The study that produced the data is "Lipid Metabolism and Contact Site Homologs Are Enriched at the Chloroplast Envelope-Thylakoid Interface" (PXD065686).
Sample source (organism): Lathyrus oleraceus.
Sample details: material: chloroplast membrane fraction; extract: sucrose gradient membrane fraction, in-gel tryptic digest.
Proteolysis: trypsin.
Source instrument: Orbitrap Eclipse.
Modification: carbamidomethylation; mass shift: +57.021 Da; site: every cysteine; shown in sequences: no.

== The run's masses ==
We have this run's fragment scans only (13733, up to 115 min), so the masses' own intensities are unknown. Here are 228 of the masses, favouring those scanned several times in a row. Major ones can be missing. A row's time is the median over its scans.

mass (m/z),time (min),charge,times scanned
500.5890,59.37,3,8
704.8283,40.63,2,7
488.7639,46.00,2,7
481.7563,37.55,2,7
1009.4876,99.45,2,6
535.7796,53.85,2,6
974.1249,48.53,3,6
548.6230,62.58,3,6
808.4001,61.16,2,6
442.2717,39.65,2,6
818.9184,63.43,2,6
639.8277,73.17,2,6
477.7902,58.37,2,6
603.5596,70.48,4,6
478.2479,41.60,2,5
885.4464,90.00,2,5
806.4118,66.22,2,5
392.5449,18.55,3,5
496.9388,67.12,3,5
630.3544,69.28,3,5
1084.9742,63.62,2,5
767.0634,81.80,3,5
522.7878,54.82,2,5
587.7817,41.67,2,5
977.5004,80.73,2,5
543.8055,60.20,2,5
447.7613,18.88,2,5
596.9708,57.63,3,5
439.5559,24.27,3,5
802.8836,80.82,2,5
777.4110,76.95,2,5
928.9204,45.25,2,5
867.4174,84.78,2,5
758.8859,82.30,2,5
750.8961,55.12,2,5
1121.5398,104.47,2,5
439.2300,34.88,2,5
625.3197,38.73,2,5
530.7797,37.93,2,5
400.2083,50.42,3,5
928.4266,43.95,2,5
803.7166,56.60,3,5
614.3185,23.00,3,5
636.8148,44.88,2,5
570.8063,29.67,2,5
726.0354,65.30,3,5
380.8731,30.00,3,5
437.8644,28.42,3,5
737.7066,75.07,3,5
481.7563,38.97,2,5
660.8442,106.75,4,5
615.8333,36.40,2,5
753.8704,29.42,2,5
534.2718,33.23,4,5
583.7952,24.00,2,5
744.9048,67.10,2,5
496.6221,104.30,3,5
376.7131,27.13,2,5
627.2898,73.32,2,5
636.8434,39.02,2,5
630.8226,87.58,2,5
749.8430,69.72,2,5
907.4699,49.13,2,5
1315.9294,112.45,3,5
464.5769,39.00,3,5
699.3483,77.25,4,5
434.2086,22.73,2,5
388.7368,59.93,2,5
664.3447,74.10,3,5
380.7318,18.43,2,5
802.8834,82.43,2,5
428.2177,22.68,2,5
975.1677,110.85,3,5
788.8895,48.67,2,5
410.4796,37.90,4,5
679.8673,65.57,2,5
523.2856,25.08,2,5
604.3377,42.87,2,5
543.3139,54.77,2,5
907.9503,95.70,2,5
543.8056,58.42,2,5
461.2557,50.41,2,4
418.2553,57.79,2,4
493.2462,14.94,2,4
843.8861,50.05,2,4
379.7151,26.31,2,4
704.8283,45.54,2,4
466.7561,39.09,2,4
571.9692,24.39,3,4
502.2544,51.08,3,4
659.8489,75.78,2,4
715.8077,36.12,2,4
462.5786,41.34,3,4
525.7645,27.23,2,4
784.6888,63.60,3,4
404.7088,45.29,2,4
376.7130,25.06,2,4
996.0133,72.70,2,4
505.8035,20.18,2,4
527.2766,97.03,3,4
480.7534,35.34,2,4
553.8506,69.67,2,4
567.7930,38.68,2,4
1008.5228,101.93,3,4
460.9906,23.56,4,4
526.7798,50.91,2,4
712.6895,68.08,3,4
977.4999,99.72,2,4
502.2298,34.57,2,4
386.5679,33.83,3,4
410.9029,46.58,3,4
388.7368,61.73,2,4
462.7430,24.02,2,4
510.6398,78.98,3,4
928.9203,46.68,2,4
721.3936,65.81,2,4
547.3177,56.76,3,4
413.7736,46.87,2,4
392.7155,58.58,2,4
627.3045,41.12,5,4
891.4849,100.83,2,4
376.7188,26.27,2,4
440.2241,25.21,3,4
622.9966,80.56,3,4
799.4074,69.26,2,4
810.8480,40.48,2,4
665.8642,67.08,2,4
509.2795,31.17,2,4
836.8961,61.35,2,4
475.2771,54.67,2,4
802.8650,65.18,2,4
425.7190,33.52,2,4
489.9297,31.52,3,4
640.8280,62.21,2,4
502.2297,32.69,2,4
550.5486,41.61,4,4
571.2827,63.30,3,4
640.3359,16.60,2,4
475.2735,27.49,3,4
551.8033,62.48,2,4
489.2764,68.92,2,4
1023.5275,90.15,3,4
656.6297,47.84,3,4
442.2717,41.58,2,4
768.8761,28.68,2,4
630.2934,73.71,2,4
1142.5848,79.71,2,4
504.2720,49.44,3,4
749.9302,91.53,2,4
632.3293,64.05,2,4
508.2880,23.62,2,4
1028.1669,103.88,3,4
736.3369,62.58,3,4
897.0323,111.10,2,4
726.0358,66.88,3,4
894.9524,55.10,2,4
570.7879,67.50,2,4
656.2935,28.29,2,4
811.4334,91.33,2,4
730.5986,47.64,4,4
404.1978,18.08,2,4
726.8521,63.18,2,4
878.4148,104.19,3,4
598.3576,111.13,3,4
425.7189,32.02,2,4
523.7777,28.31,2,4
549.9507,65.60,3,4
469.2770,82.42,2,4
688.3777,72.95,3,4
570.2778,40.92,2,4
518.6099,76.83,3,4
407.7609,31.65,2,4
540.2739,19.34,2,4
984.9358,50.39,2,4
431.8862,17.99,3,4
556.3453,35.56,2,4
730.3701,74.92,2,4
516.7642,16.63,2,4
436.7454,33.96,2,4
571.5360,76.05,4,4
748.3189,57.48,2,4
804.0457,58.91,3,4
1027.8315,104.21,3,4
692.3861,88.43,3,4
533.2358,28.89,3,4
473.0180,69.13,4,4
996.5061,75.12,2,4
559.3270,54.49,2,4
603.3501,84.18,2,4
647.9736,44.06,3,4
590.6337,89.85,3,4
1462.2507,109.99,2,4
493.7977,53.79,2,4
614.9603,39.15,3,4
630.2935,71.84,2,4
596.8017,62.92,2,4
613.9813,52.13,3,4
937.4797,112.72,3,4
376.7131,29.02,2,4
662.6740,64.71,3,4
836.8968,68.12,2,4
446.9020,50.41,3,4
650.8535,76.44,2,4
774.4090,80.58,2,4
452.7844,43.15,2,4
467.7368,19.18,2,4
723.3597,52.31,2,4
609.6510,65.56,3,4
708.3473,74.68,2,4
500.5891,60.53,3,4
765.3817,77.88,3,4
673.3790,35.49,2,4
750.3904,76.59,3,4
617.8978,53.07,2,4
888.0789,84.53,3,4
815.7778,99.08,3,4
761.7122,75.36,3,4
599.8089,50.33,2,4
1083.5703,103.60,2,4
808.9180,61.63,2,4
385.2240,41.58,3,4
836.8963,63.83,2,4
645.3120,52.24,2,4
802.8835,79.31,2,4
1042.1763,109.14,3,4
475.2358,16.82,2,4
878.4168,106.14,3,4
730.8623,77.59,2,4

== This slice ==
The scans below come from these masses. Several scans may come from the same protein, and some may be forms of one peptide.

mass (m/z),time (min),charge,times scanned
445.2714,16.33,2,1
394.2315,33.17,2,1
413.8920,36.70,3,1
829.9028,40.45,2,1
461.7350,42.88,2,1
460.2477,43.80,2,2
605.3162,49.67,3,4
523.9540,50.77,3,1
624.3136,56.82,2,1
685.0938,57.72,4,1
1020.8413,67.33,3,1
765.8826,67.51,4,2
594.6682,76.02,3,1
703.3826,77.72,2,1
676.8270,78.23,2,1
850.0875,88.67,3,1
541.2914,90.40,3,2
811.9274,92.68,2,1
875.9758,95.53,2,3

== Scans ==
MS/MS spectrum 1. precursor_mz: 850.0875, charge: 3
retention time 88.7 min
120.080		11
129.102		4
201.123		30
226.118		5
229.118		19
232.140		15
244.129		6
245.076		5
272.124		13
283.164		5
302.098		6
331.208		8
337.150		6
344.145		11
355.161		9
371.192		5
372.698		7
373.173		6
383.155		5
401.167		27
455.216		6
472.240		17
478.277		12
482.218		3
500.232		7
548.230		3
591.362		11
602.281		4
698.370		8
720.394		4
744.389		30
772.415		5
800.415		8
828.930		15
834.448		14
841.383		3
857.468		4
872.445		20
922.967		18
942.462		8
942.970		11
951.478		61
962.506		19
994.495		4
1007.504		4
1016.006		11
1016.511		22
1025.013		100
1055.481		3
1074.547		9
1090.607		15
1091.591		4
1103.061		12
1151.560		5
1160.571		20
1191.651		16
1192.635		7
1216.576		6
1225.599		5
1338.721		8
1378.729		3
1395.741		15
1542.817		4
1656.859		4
Assignment: VEDGVFGTSGGFGFTKQNELFVGR
Est. probability: 99%
Source protein: Photosystem II 22 kDa protein, chloroplastic (KIW84_052636, A0A0N7BU01)
Fragment matches:
- 232.14: y2+
- 331.21: y3+
- 478.28: y4+
- 591.36: y5+
- 720.39: y6+
- 834.45: y7+
- 962.51: y8+
- 1090.61: y9+
- 1191.65: y10+
- 1338.72: y11+
- 1395.74: y12+
- 698.37: y12++
- 1542.82: y13+
- 800.42: y14++
- 1656.86: y15+
- 828.93: y15++
- 872.45: y16++
- 922.97: y17++
- 951.48: y18++
- 1025.01: y19++
- 1074.55: y20++
- 1103.06: y21++
- 1160.57: y22++
- 229.12: b2+
- 344.15: b3+
- 401.17: b4+
- 500.23: b5+
- 1378.73: y12-NH3+
- 942.46: y18-H2O++
- 942.97: y18-NH3++
- 1016.01: y19-H2O++
- 1016.51: y19-NH3++
- 1151.56: y22-H2O++
- 1216.58: y23-NH3++
- 383.16: b4-H2O+
- 482.22: b5-H2O+
- 201.12: a2+
- 373.17: a4+
- 472.24: a5+
- 245.08: internal-ED
- 272.12: internal-DGV
- 302.10: internal-EDG
- 120.08: imm(F)

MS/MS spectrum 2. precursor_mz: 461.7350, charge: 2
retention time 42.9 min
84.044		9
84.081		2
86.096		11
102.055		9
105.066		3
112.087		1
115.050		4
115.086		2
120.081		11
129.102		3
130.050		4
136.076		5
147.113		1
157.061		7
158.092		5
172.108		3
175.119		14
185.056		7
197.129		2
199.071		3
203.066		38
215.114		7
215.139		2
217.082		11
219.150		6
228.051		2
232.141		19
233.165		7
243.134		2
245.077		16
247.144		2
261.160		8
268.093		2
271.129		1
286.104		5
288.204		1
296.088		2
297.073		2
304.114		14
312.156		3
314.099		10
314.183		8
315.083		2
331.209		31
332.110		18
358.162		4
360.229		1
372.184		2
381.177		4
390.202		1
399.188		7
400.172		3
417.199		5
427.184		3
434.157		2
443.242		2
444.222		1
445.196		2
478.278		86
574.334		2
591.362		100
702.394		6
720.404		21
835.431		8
Assignment: SN[Deamidated]ELFVGR
Est. probability: 99%
Source protein: Photosystem II 22 kDa protein, chloroplastic (KIW84_052636, A0A0N7BU01)
Fragment matches:
- 175.12: y1+
- 232.14: y2+
- 331.21: y3+
- 478.28: y4+
- 591.36: y5+
- 720.40: y6+
- 835.43: y7+
- 203.07: b2+
- 332.11: b3+
- 445.20: b4+
- 158.09: y1-NH3+
- 215.11: y2-NH3+
- 314.18: y3-NH3+
- 574.33: y5-NH3+
- 702.39: y6-H2O+
- 185.06: b2-H2O+
- 314.10: b3-H2O+
- 315.08: b3-NH3+
- 427.18: b4-H2O+
- 304.11: a3+
- 417.20: a4+
- 215.14: internal-EL-CO
- 217.08: internal-N[Deamidated]E-CO
- 219.15: internal-FV-CO
- 233.17: internal-LF-CO
- 243.13: internal-EL
- 245.08: internal-N[Deamidated]E
- 247.14: internal-FV
- 261.16: internal-LF
- 358.16: internal-N[Deamidated]EL
- 360.23: internal-LFV
- 390.20: internal-ELF
- 84.04: imm(E-H2O)
- 86.10: imm(L/I)
- 102.06: imm(E)
- 112.09: imm(R-NH3)
- 120.08: imm(F)

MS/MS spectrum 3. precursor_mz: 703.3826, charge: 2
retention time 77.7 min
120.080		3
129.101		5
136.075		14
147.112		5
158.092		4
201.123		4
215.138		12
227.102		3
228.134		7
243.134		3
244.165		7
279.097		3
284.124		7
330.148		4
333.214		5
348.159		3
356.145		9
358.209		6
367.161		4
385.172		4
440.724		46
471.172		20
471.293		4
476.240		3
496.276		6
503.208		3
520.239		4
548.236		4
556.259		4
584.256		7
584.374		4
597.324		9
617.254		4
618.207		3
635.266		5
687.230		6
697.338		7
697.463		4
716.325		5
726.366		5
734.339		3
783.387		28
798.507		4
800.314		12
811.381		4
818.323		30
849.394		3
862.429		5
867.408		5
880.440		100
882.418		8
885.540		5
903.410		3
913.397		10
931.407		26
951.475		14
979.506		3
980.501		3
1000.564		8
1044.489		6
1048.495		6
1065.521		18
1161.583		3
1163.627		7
Assignment: ELYDSTLLLNPK
Est. probability: 90%
Source protein: DUF7755 domain-containing protein (KIW84_071858, A0A9D4VLN9)
Fragment matches:
- 147.11: y1+
- 244.17: y2+
- 358.21: y3+
- 471.29: y4+
- 584.37: y5+
- 697.46: y6+
- 798.51: y7+
- 885.54: y8+
- 1000.56: y9+
- 1163.63: y10+
- 243.13: b2+
- 129.10: y1-H2O+
- 503.21: b4-H2O+
- 215.14: a2+
- 136.08: imm(Y)
Likely also present: ISM[Oxidation]PEEDLLNAPGETYSVK/3 at m/z 703.67, with b2+ 201.12, y3+ 333.21, b3+ 348.16, y4+ 496.28, y5+ 597.32, y6+ 726.37, y7+ 783.39, b7+ 818.32, y8+ 880.44, b8+ 931.41, y9+ 951.48, b9+ 1044.49, y10+ 1065.52

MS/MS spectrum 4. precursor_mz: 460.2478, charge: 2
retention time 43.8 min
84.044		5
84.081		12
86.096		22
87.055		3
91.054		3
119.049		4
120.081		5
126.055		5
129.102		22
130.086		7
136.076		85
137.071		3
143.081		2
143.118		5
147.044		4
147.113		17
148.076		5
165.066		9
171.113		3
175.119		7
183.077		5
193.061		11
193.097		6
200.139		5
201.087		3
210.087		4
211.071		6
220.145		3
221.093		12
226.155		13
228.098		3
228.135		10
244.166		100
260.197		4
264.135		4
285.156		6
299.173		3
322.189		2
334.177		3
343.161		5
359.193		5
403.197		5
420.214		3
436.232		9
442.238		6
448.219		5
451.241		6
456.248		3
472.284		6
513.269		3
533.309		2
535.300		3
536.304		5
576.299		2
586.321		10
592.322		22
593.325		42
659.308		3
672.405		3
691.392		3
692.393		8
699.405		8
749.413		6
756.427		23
Assignment: YGLNIDPK
Est. probability: 99%
Source protein: Uncharacterized protein (KIW84_074231, A0A9D4VT82)
Fragment matches:
- 147.11: y1+
- 244.17: y2+
- 359.19: y3+
- 586.32: y5+
- 699.41: y6+
- 756.43: y7+
- 221.09: b2+
- 334.18: b3+
- 448.22: b4+
- 129.10: y1-H2O+
- 130.09: y1-NH3+
- 226.16: y2-H2O+
- 659.31: b6-NH3+
- 193.10: a2+
- 451.24: prec-H2O++
- 143.12: internal-GL-CO
- 171.11: internal-GL
- 200.14: internal-LN-CO
- 228.14: internal-LN
- 285.16: internal-GLN
- 343.16: internal-NID
- 456.25: internal-LNID
- 84.08: imm(K-NH3)
- 86.10: imm(L/I)
- 87.06: imm(N)
- 136.08: imm(Y)

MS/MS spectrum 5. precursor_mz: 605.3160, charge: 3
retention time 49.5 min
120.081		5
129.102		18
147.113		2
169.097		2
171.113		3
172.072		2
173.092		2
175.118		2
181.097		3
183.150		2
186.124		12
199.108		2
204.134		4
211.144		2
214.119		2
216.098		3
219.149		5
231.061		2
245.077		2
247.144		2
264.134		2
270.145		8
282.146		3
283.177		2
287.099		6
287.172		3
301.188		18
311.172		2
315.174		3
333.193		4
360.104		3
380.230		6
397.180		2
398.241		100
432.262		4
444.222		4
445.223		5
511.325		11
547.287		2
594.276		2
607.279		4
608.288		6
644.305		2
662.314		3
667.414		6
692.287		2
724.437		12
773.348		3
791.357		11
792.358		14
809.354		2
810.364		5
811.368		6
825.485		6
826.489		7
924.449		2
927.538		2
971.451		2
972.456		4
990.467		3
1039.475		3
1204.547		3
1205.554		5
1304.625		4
Assignment: GKFVDDEPTTGGVIPPGK
Est. probability: 99%
Source protein: Photosystem II 22 kDa protein, chloroplastic (KIW84_052636, A0A0N7BU01)
Fragment matches:
- 147.11: y1+
- 204.13: y2+
- 301.19: y3+
- 398.24: y4+
- 511.33: y5+
- 667.41: y7+
- 724.44: y8+
- 825.49: y9+
- 186.12: b2+
- 333.19: b3+
- 432.26: b4+
- 547.29: b5+
- 662.31: b6+
- 791.36: b7+
- 1204.55: b12+
- 129.10: y1-H2O+
- 283.18: y3-H2O+
- 380.23: y4-H2O+
- 169.10: b2-NH3+
- 644.31: b6-H2O+
- 773.35: b7-H2O+
- 971.45: b9-H2O+
- 171.11: internal-PT-CO
- 181.10: internal-PT-H2O
- 183.15: internal-IP-CO
- 199.11: internal-PT
- 211.14: internal-IP
- 214.12: internal-GGV
- 216.10: internal-TGG
- 219.15: internal-FV-CO
- 231.06: internal-DD
- 245.08: internal-DE
- 247.14: internal-FV
- 360.10: internal-DDE
- 120.08: imm(F)

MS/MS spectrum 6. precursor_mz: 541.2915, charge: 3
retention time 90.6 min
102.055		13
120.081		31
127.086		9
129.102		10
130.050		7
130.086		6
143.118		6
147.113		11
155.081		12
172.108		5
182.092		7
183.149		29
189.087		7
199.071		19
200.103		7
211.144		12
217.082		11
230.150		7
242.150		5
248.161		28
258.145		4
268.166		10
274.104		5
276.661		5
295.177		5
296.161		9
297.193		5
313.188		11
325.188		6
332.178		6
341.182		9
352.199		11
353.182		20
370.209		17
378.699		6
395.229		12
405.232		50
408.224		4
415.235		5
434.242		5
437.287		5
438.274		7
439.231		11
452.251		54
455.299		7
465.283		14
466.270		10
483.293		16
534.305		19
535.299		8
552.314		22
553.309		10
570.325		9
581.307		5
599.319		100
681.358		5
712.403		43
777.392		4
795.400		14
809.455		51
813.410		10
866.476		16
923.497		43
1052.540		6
Assignment: QALGLSEGGPLFGFTK
Est. probability: 99%
Source protein: Photosystem II 22 kDa protein, chloroplastic (KIW84_052636, A0A0N7BU01)
Fragment matches:
- 147.11: y1+
- 248.16: y2+
- 395.23: y3+
- 452.25: y4+
- 599.32: y5+
- 712.40: y6+
- 809.46: y7+
- 405.23: y7++
- 866.48: y8+
- 923.50: y9+
- 1052.54: y10+
- 200.10: b2+
- 313.19: b3+
- 370.21: b4+
- 483.29: b5+
- 570.33: b6+
- 813.41: b9+
- 129.10: y1-H2O+
- 130.09: y1-NH3+
- 230.15: y2-H2O+
- 434.24: y4-H2O+
- 581.31: y5-H2O+
- 182.09: b2-H2O+
- 295.18: b3-H2O+
- 296.16: b3-NH3+
- 352.20: b4-H2O+
- 353.18: b4-NH3+
- 465.28: b5-H2O+
- 466.27: b5-NH3+
- 552.31: b6-H2O+
- 681.36: b7-H2O+
- 795.40: b9-H2O+
- 172.11: a2+
- 455.30: a5+
- 127.09: internal-GP-CO
- 155.08: internal-GP
- 183.15: internal-PL-CO
- 189.09: internal-SE-CO
- 199.07: internal-SE-H2O
- 211.14: internal-PL
- 217.08: internal-SE
- 242.15: internal-ALG
- 258.15: internal-GLS
- 268.17: internal-GPL
- 274.10: internal-SEG
- 325.19: internal-GGPL
- 415.24: internal-GPLF
- 102.06: imm(E)
- 120.08: imm(F)

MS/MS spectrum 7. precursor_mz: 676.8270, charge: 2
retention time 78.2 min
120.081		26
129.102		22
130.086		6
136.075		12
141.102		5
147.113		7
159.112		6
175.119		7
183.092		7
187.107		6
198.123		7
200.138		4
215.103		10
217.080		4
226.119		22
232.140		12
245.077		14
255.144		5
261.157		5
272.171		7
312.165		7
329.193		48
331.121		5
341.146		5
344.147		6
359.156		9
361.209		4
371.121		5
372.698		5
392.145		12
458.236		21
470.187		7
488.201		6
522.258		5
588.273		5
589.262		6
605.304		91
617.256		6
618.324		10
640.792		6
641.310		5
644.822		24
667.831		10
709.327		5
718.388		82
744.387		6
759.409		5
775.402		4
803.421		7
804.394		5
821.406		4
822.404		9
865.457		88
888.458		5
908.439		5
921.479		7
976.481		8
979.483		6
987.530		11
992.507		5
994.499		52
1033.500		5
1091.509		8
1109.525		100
Assignment: GSVDEFIFEGPR
Est. probability: 99%
Source protein: DUF7755 domain-containing protein (KIW84_071858, A0A9D4VLN9)
Fragment matches:
- 175.12: y1+
- 272.17: y2+
- 329.19: y3+
- 458.24: y4+
- 605.30: y5+
- 718.39: y6+
- 865.46: y7+
- 994.50: y8+
- 1109.53: y9+
- 359.16: b4+
- 488.20: b5+
- 255.14: y2-NH3+
- 312.17: y3-NH3+
- 588.27: y5-NH3+
- 976.48: y8-H2O+
- 1091.51: y9-H2O+
- 226.12: b3-H2O+
- 341.15: b4-H2O+
- 470.19: b5-H2O+
- 617.26: b6-H2O+
- 159.11: internal-SV-CO
- 187.11: internal-SV
- 215.10: internal-VD
- 217.08: internal-DE-CO
- 245.08: internal-DE
- 344.15: internal-VDE
- 392.15: internal-DEF
- 120.08: imm(F)

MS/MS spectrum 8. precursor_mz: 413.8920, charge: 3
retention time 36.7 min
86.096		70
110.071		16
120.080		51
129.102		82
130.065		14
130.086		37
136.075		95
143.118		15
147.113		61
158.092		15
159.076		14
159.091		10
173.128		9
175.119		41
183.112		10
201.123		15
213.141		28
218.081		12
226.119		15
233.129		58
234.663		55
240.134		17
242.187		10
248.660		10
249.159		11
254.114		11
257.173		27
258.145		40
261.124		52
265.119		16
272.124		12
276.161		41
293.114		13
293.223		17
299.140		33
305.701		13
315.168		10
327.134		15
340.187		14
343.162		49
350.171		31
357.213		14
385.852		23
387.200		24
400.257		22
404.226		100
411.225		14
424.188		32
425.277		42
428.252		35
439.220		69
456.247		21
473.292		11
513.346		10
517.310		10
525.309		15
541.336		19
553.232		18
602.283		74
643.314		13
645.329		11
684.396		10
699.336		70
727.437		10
Assignment: LKDALPYYEK
Est. probability: 99%
Source protein: Uncharacterized protein (KIW84_074231, A0A9D4VT82)
Fragment matches:
- 147.11: y1+
- 439.22: y3+
- 602.28: y4+
- 699.34: y5+
- 350.17: y5++
- 242.19: b2+
- 357.21: b3+
- 428.25: b4+
- 541.34: b5+
- 129.10: y1-H2O+
- 130.09: y1-NH3+
- 258.15: y2-H2O+
- 340.19: b3-NH3+
- 411.23: b4-NH3+
- 400.26: a4+
- 315.17: internal-KDA
- 424.19: internal-PYY
- 553.23: internal-PYYE
- 86.10: imm(L/I)
- 136.08: imm(Y)

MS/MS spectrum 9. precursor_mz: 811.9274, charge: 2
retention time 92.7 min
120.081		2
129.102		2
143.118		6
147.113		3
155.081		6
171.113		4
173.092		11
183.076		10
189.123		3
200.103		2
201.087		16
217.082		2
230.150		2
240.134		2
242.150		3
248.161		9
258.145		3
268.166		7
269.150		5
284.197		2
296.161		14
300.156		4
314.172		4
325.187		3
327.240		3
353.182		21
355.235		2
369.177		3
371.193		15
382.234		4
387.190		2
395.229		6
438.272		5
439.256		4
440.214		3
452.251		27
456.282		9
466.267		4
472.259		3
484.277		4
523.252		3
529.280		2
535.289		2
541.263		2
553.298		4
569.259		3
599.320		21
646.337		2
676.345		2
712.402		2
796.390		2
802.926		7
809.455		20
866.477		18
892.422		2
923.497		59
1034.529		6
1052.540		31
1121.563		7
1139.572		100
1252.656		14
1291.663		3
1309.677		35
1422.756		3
Compared with scan 6, this peptide measures about 0.99 Da heavier. The peaks in common include that scan's y3+, y4+, y5+, y6+, y7+, y8+, y9+ and y10+. Shifted by that mass: scan 6's b2+ to 201.09, b3+ to 314.17, b4+ to 371.19, b5+ to 484.28.
Assignment: Q[Deamidated]ALGLSEGGPLFGFTK
Est. probability: 99%
Source protein: Photosystem II 22 kDa protein, chloroplastic (KIW84_052636, A0A0N7BU01)
Fragment matches:
- 147.11: y1+
- 248.16: y2+
- 395.23: y3+
- 452.25: y4+
- 599.32: y5+
- 712.40: y6+
- 809.46: y7+
- 866.48: y8+
- 923.50: y9+
- 1052.54: y10+
- 1139.57: y11+
- 1252.66: y12+
- 1309.68: y13+
- 1422.76: y14+
- 201.09: b2+
- 314.17: b3+
- 371.19: b4+
- 484.28: b5+
- 129.10: y1-H2O+
- 230.15: y2-H2O+
- 1034.53: y10-H2O+
- 1121.56: y11-H2O+
- 1291.66: y13-H2O+
- 646.34: y13-H2O++
- 183.08: b2-H2O+
- 296.16: b3-H2O+
- 353.18: b4-H2O+
- 466.27: b5-H2O+
- 553.30: b6-H2O+
- 796.39: b9-H2O+
- 173.09: a2+
- 456.28: a5+
- 802.93: prec-H2O++
- 143.12: internal-LG-CO
- 155.08: internal-GP
- 171.11: internal-LG
- 217.08: internal-SE
- 240.13: internal-GLS-H2O
- 242.15: internal-ALG
- 258.15: internal-GLS
- 268.17: internal-GPL
- 284.20: internal-LGL
- 325.19: internal-GGPL
- 355.24: internal-ALGL
- 387.19: internal-GLSE
- 120.08: imm(F)

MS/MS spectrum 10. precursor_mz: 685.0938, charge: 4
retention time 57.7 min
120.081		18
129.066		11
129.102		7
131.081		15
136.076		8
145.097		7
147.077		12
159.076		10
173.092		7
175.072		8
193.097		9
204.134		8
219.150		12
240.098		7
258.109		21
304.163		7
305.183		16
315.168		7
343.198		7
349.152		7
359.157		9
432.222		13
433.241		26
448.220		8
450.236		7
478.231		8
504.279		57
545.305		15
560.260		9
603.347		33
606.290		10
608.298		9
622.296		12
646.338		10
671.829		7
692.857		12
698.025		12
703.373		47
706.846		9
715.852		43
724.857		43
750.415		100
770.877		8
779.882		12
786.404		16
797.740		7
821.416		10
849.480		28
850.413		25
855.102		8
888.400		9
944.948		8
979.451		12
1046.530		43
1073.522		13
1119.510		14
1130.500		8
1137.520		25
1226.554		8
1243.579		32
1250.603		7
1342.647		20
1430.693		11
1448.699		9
Assignment: SSTAEGIPEKTDSKDDNLVFVAGATGK
Est. probability: 90%
Source protein: Protein TIC 62, chloroplastic (TIC62, Q8SKU2)
Fragment matches:
- 204.13: y2+
- 305.18: y3+
- 433.24: y5+
- 504.28: y6+
- 603.35: y7+
- 750.42: y8+
- 849.48: y9+
- 1046.53: y20++
- 698.03: y20+++
- 797.74: y23+++
- 821.42: y24+++
- 855.10: y25+++
- 175.07: b2+
- 888.40: b17++
- 944.95: b18++
- 129.10: y1-H2O+
- 258.11: b3-H2O+
- 147.08: a2+
- 129.07: internal-AG
- 131.08: internal-TG-CO
- 145.10: internal-TA-CO
- 159.08: internal-TG
- 173.09: internal-TA
- 359.16: internal-KDD
- 120.08: imm(F)

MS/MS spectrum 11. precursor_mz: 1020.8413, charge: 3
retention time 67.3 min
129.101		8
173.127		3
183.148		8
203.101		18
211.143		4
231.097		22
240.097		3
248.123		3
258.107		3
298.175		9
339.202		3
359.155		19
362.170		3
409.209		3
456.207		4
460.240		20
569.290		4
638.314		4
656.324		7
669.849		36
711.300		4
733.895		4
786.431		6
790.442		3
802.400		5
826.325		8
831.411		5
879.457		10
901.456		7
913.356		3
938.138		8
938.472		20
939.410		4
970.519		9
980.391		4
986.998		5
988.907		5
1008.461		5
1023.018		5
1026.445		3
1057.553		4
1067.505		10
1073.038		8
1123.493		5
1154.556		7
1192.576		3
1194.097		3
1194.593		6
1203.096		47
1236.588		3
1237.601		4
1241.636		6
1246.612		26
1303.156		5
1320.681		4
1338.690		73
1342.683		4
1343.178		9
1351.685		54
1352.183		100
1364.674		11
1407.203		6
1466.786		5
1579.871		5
Assignment: TEQPLSPYTAYDDLKPPSSPSPTKPSEK
Est. probability: 99%
Source protein: Protein TIC 62, chloroplastic (TIC62, Q8SKU2)
Fragment matches:
- 460.24: y4+
- 786.43: y7+
- 970.52: y9+
- 1057.55: y10+
- 1241.64: y12+
- 1338.69: y13+
- 669.85: y13++
- 1466.79: y14+
- 733.90: y14++
- 1579.87: y15+
- 790.44: y15++
- 987.00: y18++
- 1073.04: y20++
- 1203.10: y22++
- 1246.61: y23++
- 1303.16: y24++
- 1351.69: y25++
- 901.46: y25+++
- 231.10: b2+
- 359.16: b3+
- 456.21: b4+
- 569.29: b5+
- 656.32: b6+
- 129.10: y1-H2O+
- 1320.68: y13-H2O+
- 1194.10: y22-H2O++
- 1194.59: y22-NH3++
- 1237.60: y23-H2O++
- 1342.68: y25-H2O++
- 1343.18: y25-NH3++
- 1407.20: y26-NH3++
- 638.31: b6-H2O+
- 203.10: a2+
- 183.15: internal-PL-CO
- 211.14: internal-PL
- 240.10: internal-EQ-H2O
- 258.11: internal-EQ
- 298.18: internal-PLS
- 339.20: internal-QPL
- 362.17: internal-PYT
- 711.30: internal-PYTAYD
- 1352.18: y25++ iso1

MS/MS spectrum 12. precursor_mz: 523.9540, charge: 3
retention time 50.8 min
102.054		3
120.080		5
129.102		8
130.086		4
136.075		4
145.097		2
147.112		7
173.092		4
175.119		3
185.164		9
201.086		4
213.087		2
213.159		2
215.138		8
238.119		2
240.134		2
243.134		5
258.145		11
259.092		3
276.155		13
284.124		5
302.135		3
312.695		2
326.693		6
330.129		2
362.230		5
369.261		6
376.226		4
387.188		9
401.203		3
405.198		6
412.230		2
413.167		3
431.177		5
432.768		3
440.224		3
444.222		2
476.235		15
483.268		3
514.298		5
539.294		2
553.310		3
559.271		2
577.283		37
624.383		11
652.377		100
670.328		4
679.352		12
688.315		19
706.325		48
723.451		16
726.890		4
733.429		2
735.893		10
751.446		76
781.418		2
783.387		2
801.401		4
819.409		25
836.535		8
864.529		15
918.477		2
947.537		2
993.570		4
Assignment: VIRPGEVLETAEEK
Est. probability: 99%
Source protein: Uncharacterized protein (KIW84_074231, A0A9D4VT82)
Fragment matches:
- 147.11: y1+
- 276.16: y2+
- 405.20: y3+
- 476.24: y4+
- 577.28: y5+
- 706.33: y6+
- 819.41: y7+
- 918.48: y8+
- 679.35: y12++
- 735.89: y13++
- 213.16: b2+
- 369.26: b3+
- 652.38: b6+
- 326.69: b6++
- 751.45: b7+
- 376.23: b7++
- 864.53: b8+
- 432.77: b8++
- 993.57: b9+
- 129.10: y1-H2O+
- 130.09: y1-NH3+
- 258.15: y2-H2O+
- 387.19: y3-H2O+
- 559.27: y5-H2O+
- 688.32: y6-H2O+
- 801.40: y7-H2O+
- 401.20: y7-H2O++
- 726.89: y13-H2O++
- 733.43: b7-H2O+
- 185.16: a2+
- 624.38: a6+
- 723.45: a7+
- 836.54: a8+
- 145.10: internal-TA-CO
- 173.09: internal-TA
- 201.09: internal-AE
- 215.14: internal-LE-CO
- 243.13: internal-LE
- 259.09: internal-EE
- 284.12: internal-PGE
- 302.14: internal-ETA
- 330.13: internal-AEE
- 431.18: internal-ETAE
- 440.22: internal-RPGE
- 102.05: imm(E)

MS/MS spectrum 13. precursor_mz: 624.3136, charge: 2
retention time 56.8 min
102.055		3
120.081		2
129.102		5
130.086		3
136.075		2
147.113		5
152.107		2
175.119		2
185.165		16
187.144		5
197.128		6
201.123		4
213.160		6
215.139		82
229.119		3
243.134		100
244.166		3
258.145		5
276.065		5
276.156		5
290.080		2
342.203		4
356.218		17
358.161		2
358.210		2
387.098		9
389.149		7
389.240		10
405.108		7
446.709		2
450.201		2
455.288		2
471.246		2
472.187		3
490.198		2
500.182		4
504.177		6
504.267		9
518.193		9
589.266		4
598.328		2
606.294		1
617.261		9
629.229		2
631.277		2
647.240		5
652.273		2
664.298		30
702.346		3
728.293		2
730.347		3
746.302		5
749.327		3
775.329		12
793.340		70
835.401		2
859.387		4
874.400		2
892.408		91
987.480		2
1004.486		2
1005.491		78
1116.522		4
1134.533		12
Assignment: LEIVECDLEK
Est. probability: 99%
Source protein: Protein TIC 62, chloroplastic (TIC62, Q8SKU2)
Fragment matches:
- 147.11: y1+
- 276.16: y2+
- 389.24: y3+
- 504.27: y4+
- 664.30: y5+
- 793.34: y6+
- 892.41: y7+
- 446.71: y7++
- 1005.49: y8+
- 1134.53: y9+
- 243.13: b2+
- 356.22: b3+
- 455.29: b4+
- 859.39: b7+
- 129.10: y1-H2O+
- 130.09: y1-NH3+
- 258.15: y2-H2O+
- 775.33: y6-H2O+
- 874.40: y7-H2O+
- 987.48: y8-H2O+
- 1116.52: y9-H2O+
- 215.14: a2+
- 185.17: internal-IV-CO
- 201.12: internal-VE-CO
- 213.16: internal-IV
- 229.12: internal-VE
- 276.07: internal-CD
- 290.08: internal-EC
- 342.20: internal-EIV
- 358.16: internal-DLE
- 387.10: internal-ECD-H2O
- 389.15: internal-VEC
- 405.11: internal-ECD
- 471.25: internal-EIVE
- 504.18: internal-VECD
- 518.19: internal-ECDL
- 102.06: imm(E)

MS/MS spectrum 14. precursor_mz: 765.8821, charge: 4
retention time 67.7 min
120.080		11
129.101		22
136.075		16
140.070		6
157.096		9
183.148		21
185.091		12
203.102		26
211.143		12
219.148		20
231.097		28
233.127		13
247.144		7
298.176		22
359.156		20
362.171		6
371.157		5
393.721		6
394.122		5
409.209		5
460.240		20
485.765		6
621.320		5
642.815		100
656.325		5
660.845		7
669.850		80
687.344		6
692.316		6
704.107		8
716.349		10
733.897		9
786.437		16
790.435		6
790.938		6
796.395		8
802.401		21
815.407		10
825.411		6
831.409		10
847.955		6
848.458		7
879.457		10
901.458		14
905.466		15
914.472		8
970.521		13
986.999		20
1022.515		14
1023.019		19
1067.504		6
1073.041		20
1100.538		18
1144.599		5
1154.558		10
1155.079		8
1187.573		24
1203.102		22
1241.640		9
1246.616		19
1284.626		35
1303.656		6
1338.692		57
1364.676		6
The same neutral mass as scan 11, at another charge and at about the same time. Recurring here: scan 11's y13++, y14++, y15++, y18++, y20++, y22++, y23++ and y25+++.
Assignment: TEQPLSPYTAYDDLKPPSSPSPTKPSEK
Est. probability: 99%
Source protein: Protein TIC 62, chloroplastic (TIC62, Q8SKU2)
Fragment matches:
- 460.24: y4+
- 786.44: y7+
- 393.72: y7++
- 970.52: y9+
- 485.77: y9++
- 1241.64: y12+
- 621.32: y12++
- 1338.69: y13+
- 669.85: y13++
- 733.90: y14++
- 790.44: y15++
- 847.96: y16++
- 905.47: y17++
- 987.00: y18++
- 1022.52: y19++
- 1073.04: y20++
- 1203.10: y22++
- 802.40: y22+++
- 1246.62: y23++
- 831.41: y23+++
- 901.46: y25+++
- 231.10: b2+
- 359.16: b3+
- 656.33: b6+
- 129.10: y1-H2O+
- 660.85: y13-H2O++
- 203.10: a2+
- 157.10: internal-SP-CO
- 183.15: internal-PL-CO
- 185.09: internal-SP
- 211.14: internal-PL
- 298.18: internal-PLS
- 362.17: internal-PYT
- 394.12: internal-YDD
- 136.08: imm(Y)
- 790.94: y15++ iso1
- 848.46: y16++ iso1
- 1023.02: y19++ iso1

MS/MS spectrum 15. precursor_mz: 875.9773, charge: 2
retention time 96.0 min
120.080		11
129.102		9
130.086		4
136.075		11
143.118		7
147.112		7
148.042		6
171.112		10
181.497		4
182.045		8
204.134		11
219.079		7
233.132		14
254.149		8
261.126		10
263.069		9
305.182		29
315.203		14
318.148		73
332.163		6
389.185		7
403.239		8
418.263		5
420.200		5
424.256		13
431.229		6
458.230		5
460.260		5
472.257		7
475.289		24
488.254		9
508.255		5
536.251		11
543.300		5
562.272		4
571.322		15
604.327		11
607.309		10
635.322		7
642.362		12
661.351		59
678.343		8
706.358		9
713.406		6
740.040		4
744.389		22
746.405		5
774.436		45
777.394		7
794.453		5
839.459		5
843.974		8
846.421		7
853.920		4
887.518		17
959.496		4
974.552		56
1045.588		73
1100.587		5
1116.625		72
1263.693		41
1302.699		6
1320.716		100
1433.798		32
Assignment: VAM[Oxidation]IGFAASILGEGITGK
Est. probability: 99%
Source protein: Photosystem II 22 kDa protein, chloroplastic (KIW84_052636, A0A0N7BU01)
Fragment matches:
- 147.11: y1+
- 204.13: y2+
- 305.18: y3+
- 418.26: y4+
- 475.29: y5+
- 604.33: y6+
- 661.35: y7+
- 774.44: y8+
- 887.52: y9+
- 974.55: y10+
- 1045.59: y11+
- 1116.63: y12+
- 1263.69: y13+
- 1320.72: y14+
- 1433.80: y15+
- 171.11: b2+
- 318.15: b3+
- 431.23: b4+
- 488.25: b5+
- 635.32: b6+
- 706.36: b7+
- 777.39: b8+
- 129.10: y1-H2O+
- 130.09: y1-NH3+
- 1302.70: y14-H2O+
- 254.15: b3-CH4SO+
- 424.26: b5-CH4SO+
- 571.32: b6-CH4SO+
- 642.36: b7-CH4SO+
- 846.42: b9-H2O+
- 959.50: b10-H2O+
- 143.12: a2+
- 403.24: a4+
- 460.26: a5+
- 843.97: prec-CH4SO++
- 219.08: internal-AM[Oxidation]
- 233.13: internal-M[Oxidation]I-CO
- 261.13: internal-M[Oxidation]I
- 332.16: internal-AM[Oxidation]I
- 389.19: internal-AM[Oxidation]IG
- 120.08: imm(F)

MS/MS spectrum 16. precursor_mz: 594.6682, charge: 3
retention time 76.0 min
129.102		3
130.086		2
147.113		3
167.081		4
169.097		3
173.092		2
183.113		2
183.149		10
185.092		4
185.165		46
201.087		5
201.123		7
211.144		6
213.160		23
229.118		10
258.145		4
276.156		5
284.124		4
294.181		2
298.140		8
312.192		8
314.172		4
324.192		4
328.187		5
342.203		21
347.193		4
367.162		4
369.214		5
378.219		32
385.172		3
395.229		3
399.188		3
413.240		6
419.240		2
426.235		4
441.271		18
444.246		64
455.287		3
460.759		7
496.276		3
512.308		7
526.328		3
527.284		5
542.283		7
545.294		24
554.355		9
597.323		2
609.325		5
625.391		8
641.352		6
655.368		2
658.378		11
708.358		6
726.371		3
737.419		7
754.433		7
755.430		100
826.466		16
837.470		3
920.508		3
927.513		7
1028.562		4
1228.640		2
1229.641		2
Assignment: IVEVIAETTAPLTPAEK
Est. probability: 99%
Source protein: Protein TIC 62, chloroplastic (TIC62, Q8SKU2)
Fragment matches:
- 147.11: y1+
- 276.16: y2+
- 347.19: y3+
- 444.25: y4+
- 545.29: y5+
- 658.38: y6+
- 755.43: y7+
- 378.22: y7++
- 826.47: y8+
- 927.51: y9+
- 1028.56: y10+
- 1228.64: y12+
- 213.16: b2+
- 342.20: b3+
- 441.27: b4+
- 554.36: b5+
- 625.39: b6+
- 754.43: b7+
- 129.10: y1-H2O+
- 130.09: y1-NH3+
- 258.15: y2-H2O+
- 426.24: y4-H2O+
- 527.28: y5-H2O+
- 641.35: y6-NH3+
- 737.42: y7-H2O+
- 369.21: y7-H2O++
- 324.19: b3-H2O+
- 837.47: b8-H2O+
- 185.17: a2+
- 169.10: internal-AP
- 173.09: internal-TA
- 183.15: internal-PL-CO
- 201.09: internal-AE
- 201.12: internal-VE-CO
- 211.14: internal-PL
- 229.12: internal-VE
- 294.18: internal-PLT-H2O
- 298.14: internal-PAE
- 312.19: internal-PLT
- 314.17: internal-IAE
- 328.19: internal-VEV
- 399.19: internal-TPAE
- 413.24: internal-EVIA
- 609.33: internal-PLTPAE
- 1229.64: y12+ iso1

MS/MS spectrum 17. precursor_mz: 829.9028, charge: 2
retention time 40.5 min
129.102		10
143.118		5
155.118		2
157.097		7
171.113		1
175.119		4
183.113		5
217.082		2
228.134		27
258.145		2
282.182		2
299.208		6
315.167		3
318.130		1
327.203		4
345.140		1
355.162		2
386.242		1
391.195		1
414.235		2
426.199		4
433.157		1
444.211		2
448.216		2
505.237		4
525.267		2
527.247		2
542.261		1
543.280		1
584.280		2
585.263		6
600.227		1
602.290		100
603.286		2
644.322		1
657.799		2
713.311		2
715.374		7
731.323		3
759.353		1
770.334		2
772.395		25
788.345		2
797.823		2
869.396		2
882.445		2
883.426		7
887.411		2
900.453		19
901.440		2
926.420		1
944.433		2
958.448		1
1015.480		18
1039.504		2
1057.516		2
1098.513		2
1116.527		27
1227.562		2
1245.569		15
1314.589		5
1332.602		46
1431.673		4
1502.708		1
Assignment: GVAVSETDQGLPGGSER
Est. probability: 99%
Source protein: Uncharacterized protein (KIW84_074231, A0A9D4VT82)
Fragment matches:
- 175.12: y1+
- 391.20: y3+
- 448.22: y4+
- 505.24: y5+
- 602.29: y6+
- 715.37: y7+
- 772.40: y8+
- 900.45: y9+
- 1015.48: y10+
- 1116.53: y11+
- 1245.57: y12+
- 1332.60: y13+
- 1431.67: y14+
- 1502.71: y15+
- 157.10: b2+
- 228.13: b3+
- 327.20: b4+
- 414.24: b5+
- 543.28: b6+
- 644.32: b7+
- 759.35: b8+
- 887.41: b9+
- 944.43: b10+
- 1057.52: b11+
- 584.28: y6-H2O+
- 585.26: y6-NH3+
- 882.45: y9-H2O+
- 883.43: y9-NH3+
- 1098.51: y11-H2O+
- 1227.56: y12-H2O+
- 1314.59: y13-H2O+
- 657.80: y13-H2O++
- 525.27: b6-H2O+
- 869.40: b9-H2O+
- 926.42: b10-H2O+
- 1039.50: b11-H2O+
- 129.10: a2+
- 299.21: a4+
- 386.24: a5+
- 143.12: internal-VA-CO
- 171.11: internal-VA
- 217.08: internal-SE
- 258.15: internal-AVS
- 318.13: internal-SET
- 345.14: internal-TDQ
- 433.16: internal-SETD

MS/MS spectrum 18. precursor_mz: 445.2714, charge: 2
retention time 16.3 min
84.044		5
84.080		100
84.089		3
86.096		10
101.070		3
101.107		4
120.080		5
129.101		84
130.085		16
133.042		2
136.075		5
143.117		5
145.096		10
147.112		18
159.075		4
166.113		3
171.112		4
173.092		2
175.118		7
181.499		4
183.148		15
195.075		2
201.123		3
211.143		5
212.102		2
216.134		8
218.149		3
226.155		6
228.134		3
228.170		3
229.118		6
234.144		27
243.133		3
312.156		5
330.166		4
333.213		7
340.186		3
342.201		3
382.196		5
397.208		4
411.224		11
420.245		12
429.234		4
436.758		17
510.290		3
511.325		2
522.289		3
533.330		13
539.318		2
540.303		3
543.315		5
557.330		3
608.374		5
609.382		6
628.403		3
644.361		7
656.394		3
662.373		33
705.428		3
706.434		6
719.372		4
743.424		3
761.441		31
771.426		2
Assignment: KVELSVSK
Est. probability: 99%
Source protein: Uncharacterized protein (KIW84_074231, A0A9D4VT82)
Fragment matches:
- 147.11: y1+
- 234.14: y2+
- 333.21: y3+
- 420.25: y4+
- 533.33: y5+
- 662.37: y6+
- 761.44: y7+
- 228.17: b2+
- 557.33: b5+
- 656.39: b6+
- 743.42: b7+
- 129.10: y1-H2O+
- 130.09: y1-NH3+
- 216.13: y2-H2O+
- 644.36: y6-H2O+
- 211.14: b2-NH3+
- 340.19: b3-NH3+
- 539.32: b5-H2O+
- 540.30: b5-NH3+
- 101.11: a1+
- 628.40: a6+
- 436.76: prec-NH3++
- 312.16: internal-ELS-H2O
- 330.17: internal-ELS
- 342.20: internal-VEL
- 429.23: internal-VELS
- 84.04: imm(E-H2O)
- 84.08: imm(K-NH3)
- 86.10: imm(L/I)

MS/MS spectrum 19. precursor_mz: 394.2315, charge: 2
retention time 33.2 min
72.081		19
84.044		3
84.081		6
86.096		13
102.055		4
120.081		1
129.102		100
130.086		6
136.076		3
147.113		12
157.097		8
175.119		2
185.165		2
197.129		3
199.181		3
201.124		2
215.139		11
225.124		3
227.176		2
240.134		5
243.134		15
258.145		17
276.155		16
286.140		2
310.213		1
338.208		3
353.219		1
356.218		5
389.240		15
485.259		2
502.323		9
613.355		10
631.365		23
Assignment: GVELLEK
Est. probability: 99%
Source protein: Uncharacterized protein (KIW84_071256, A0A9D4VIB0)
Fragment matches:
- 147.11: y1+
- 276.16: y2+
- 389.24: y3+
- 502.32: y4+
- 631.37: y5+
- 157.10: b2+
- 286.14: b3+
- 130.09: y1-NH3+
- 613.36: y5-H2O+
- 129.10: a2+
- 258.15: a3+
- 199.18: internal-LL-CO
- 215.14: internal-EL-CO
- 225.12: internal-EL-H2O
- 227.18: internal-LL
- 243.13: internal-EL
- 338.21: internal-ELL-H2O
- 356.22: internal-ELL
- 485.26: internal-ELLE
- 72.08: imm(V)
- 84.04: imm(E-H2O)
- 84.08: imm(K-NH3)
- 86.10: imm(L/I)
- 102.06: imm(E)

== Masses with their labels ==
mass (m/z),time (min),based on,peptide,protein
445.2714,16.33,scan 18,KVELSVSK,Uncharacterized protein (A0A9D4VT82)
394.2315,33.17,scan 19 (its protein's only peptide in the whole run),GVELLEK,Uncharacterized protein (A0A9D4VIB0) (rests on one peptide)
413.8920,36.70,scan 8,LKDALPYYEK,Uncharacterized protein (A0A9D4VT82)
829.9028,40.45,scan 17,GVAVSETDQGLPGGSER,Uncharacterized protein (A0A9D4VT82)
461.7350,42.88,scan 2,SN[Deamidated]ELFVGR,"Photosystem II 22 kDa protein, chloroplastic (A0A0N7BU01)"
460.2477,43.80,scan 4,YGLNIDPK,Uncharacterized protein (A0A9D4VT82)
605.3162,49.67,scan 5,GKFVDDEPTTGGVIPPGK,"Photosystem II 22 kDa protein, chloroplastic (A0A0N7BU01)"
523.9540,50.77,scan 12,VIRPGEVLETAEEK,Uncharacterized protein (A0A9D4VT82)
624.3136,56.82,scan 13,LEIVECDLEK,TIC62
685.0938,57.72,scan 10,SSTAEGIPEKTDSKDDNLVFVAGATGK,TIC62
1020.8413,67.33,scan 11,TEQPLSPYTAYDDLKPPSSPSPTKPSEK,TIC62
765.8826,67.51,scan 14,TEQPLSPYTAYDDLKPPSSPSPTKPSEK,TIC62
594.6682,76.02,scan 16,IVEVIAETTAPLTPAEK,TIC62
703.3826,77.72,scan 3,ELYDSTLLLNPK,DUF7755 domain-containing protein (A0A9D4VLN9)
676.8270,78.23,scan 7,GSVDEFIFEGPR,DUF7755 domain-containing protein (A0A9D4VLN9)
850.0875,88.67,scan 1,VEDGVFGTSGGFGFTKQNELFVGR,"Photosystem II 22 kDa protein, chloroplastic (A0A0N7BU01)"
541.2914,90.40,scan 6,QALGLSEGGPLFGFTK,"Photosystem II 22 kDa protein, chloroplastic (A0A0N7BU01)"
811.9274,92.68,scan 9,Q[Deamidated]ALGLSEGGPLFGFTK,"Photosystem II 22 kDa protein, chloroplastic (A0A0N7BU01)"
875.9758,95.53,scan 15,VAM[Oxidation]IGFAASILGEGITGK,"Photosystem II 22 kDa protein, chloroplastic (A0A0N7BU01)"

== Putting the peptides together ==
- Scans 1, 2, 5, 6, 9 and 15: 5 peptides of Photosystem II 22 kDa protein, chloroplastic (KIW84_052636, A0A0N7BU01). These scans cover residues 80-121, 161-178 and 182-205 of its 270 residues.
- Scans 3 and 7: 2 peptides of DUF7755 domain-containing protein (KIW84_071858, A0A9D4VLN9). These scans cover residues 156-167 and 254-265 of its 413 residues.
- Scans 4, 8, 12, 17 and 18: 5 peptides of Uncharacterized protein (KIW84_074231, A0A9D4VT82). These scans cover residues 122-138, 152-159, 250-263, 281-288 and 309-318 of its 452 residues.
- Scans 10, 11, 13, 14 and 16: 4 peptides of Protein TIC 62, chloroplastic (TIC62, Q8SKU2). These scans cover residues 73-99, 150-159, 312-328 and 384-411 of its 534 residues.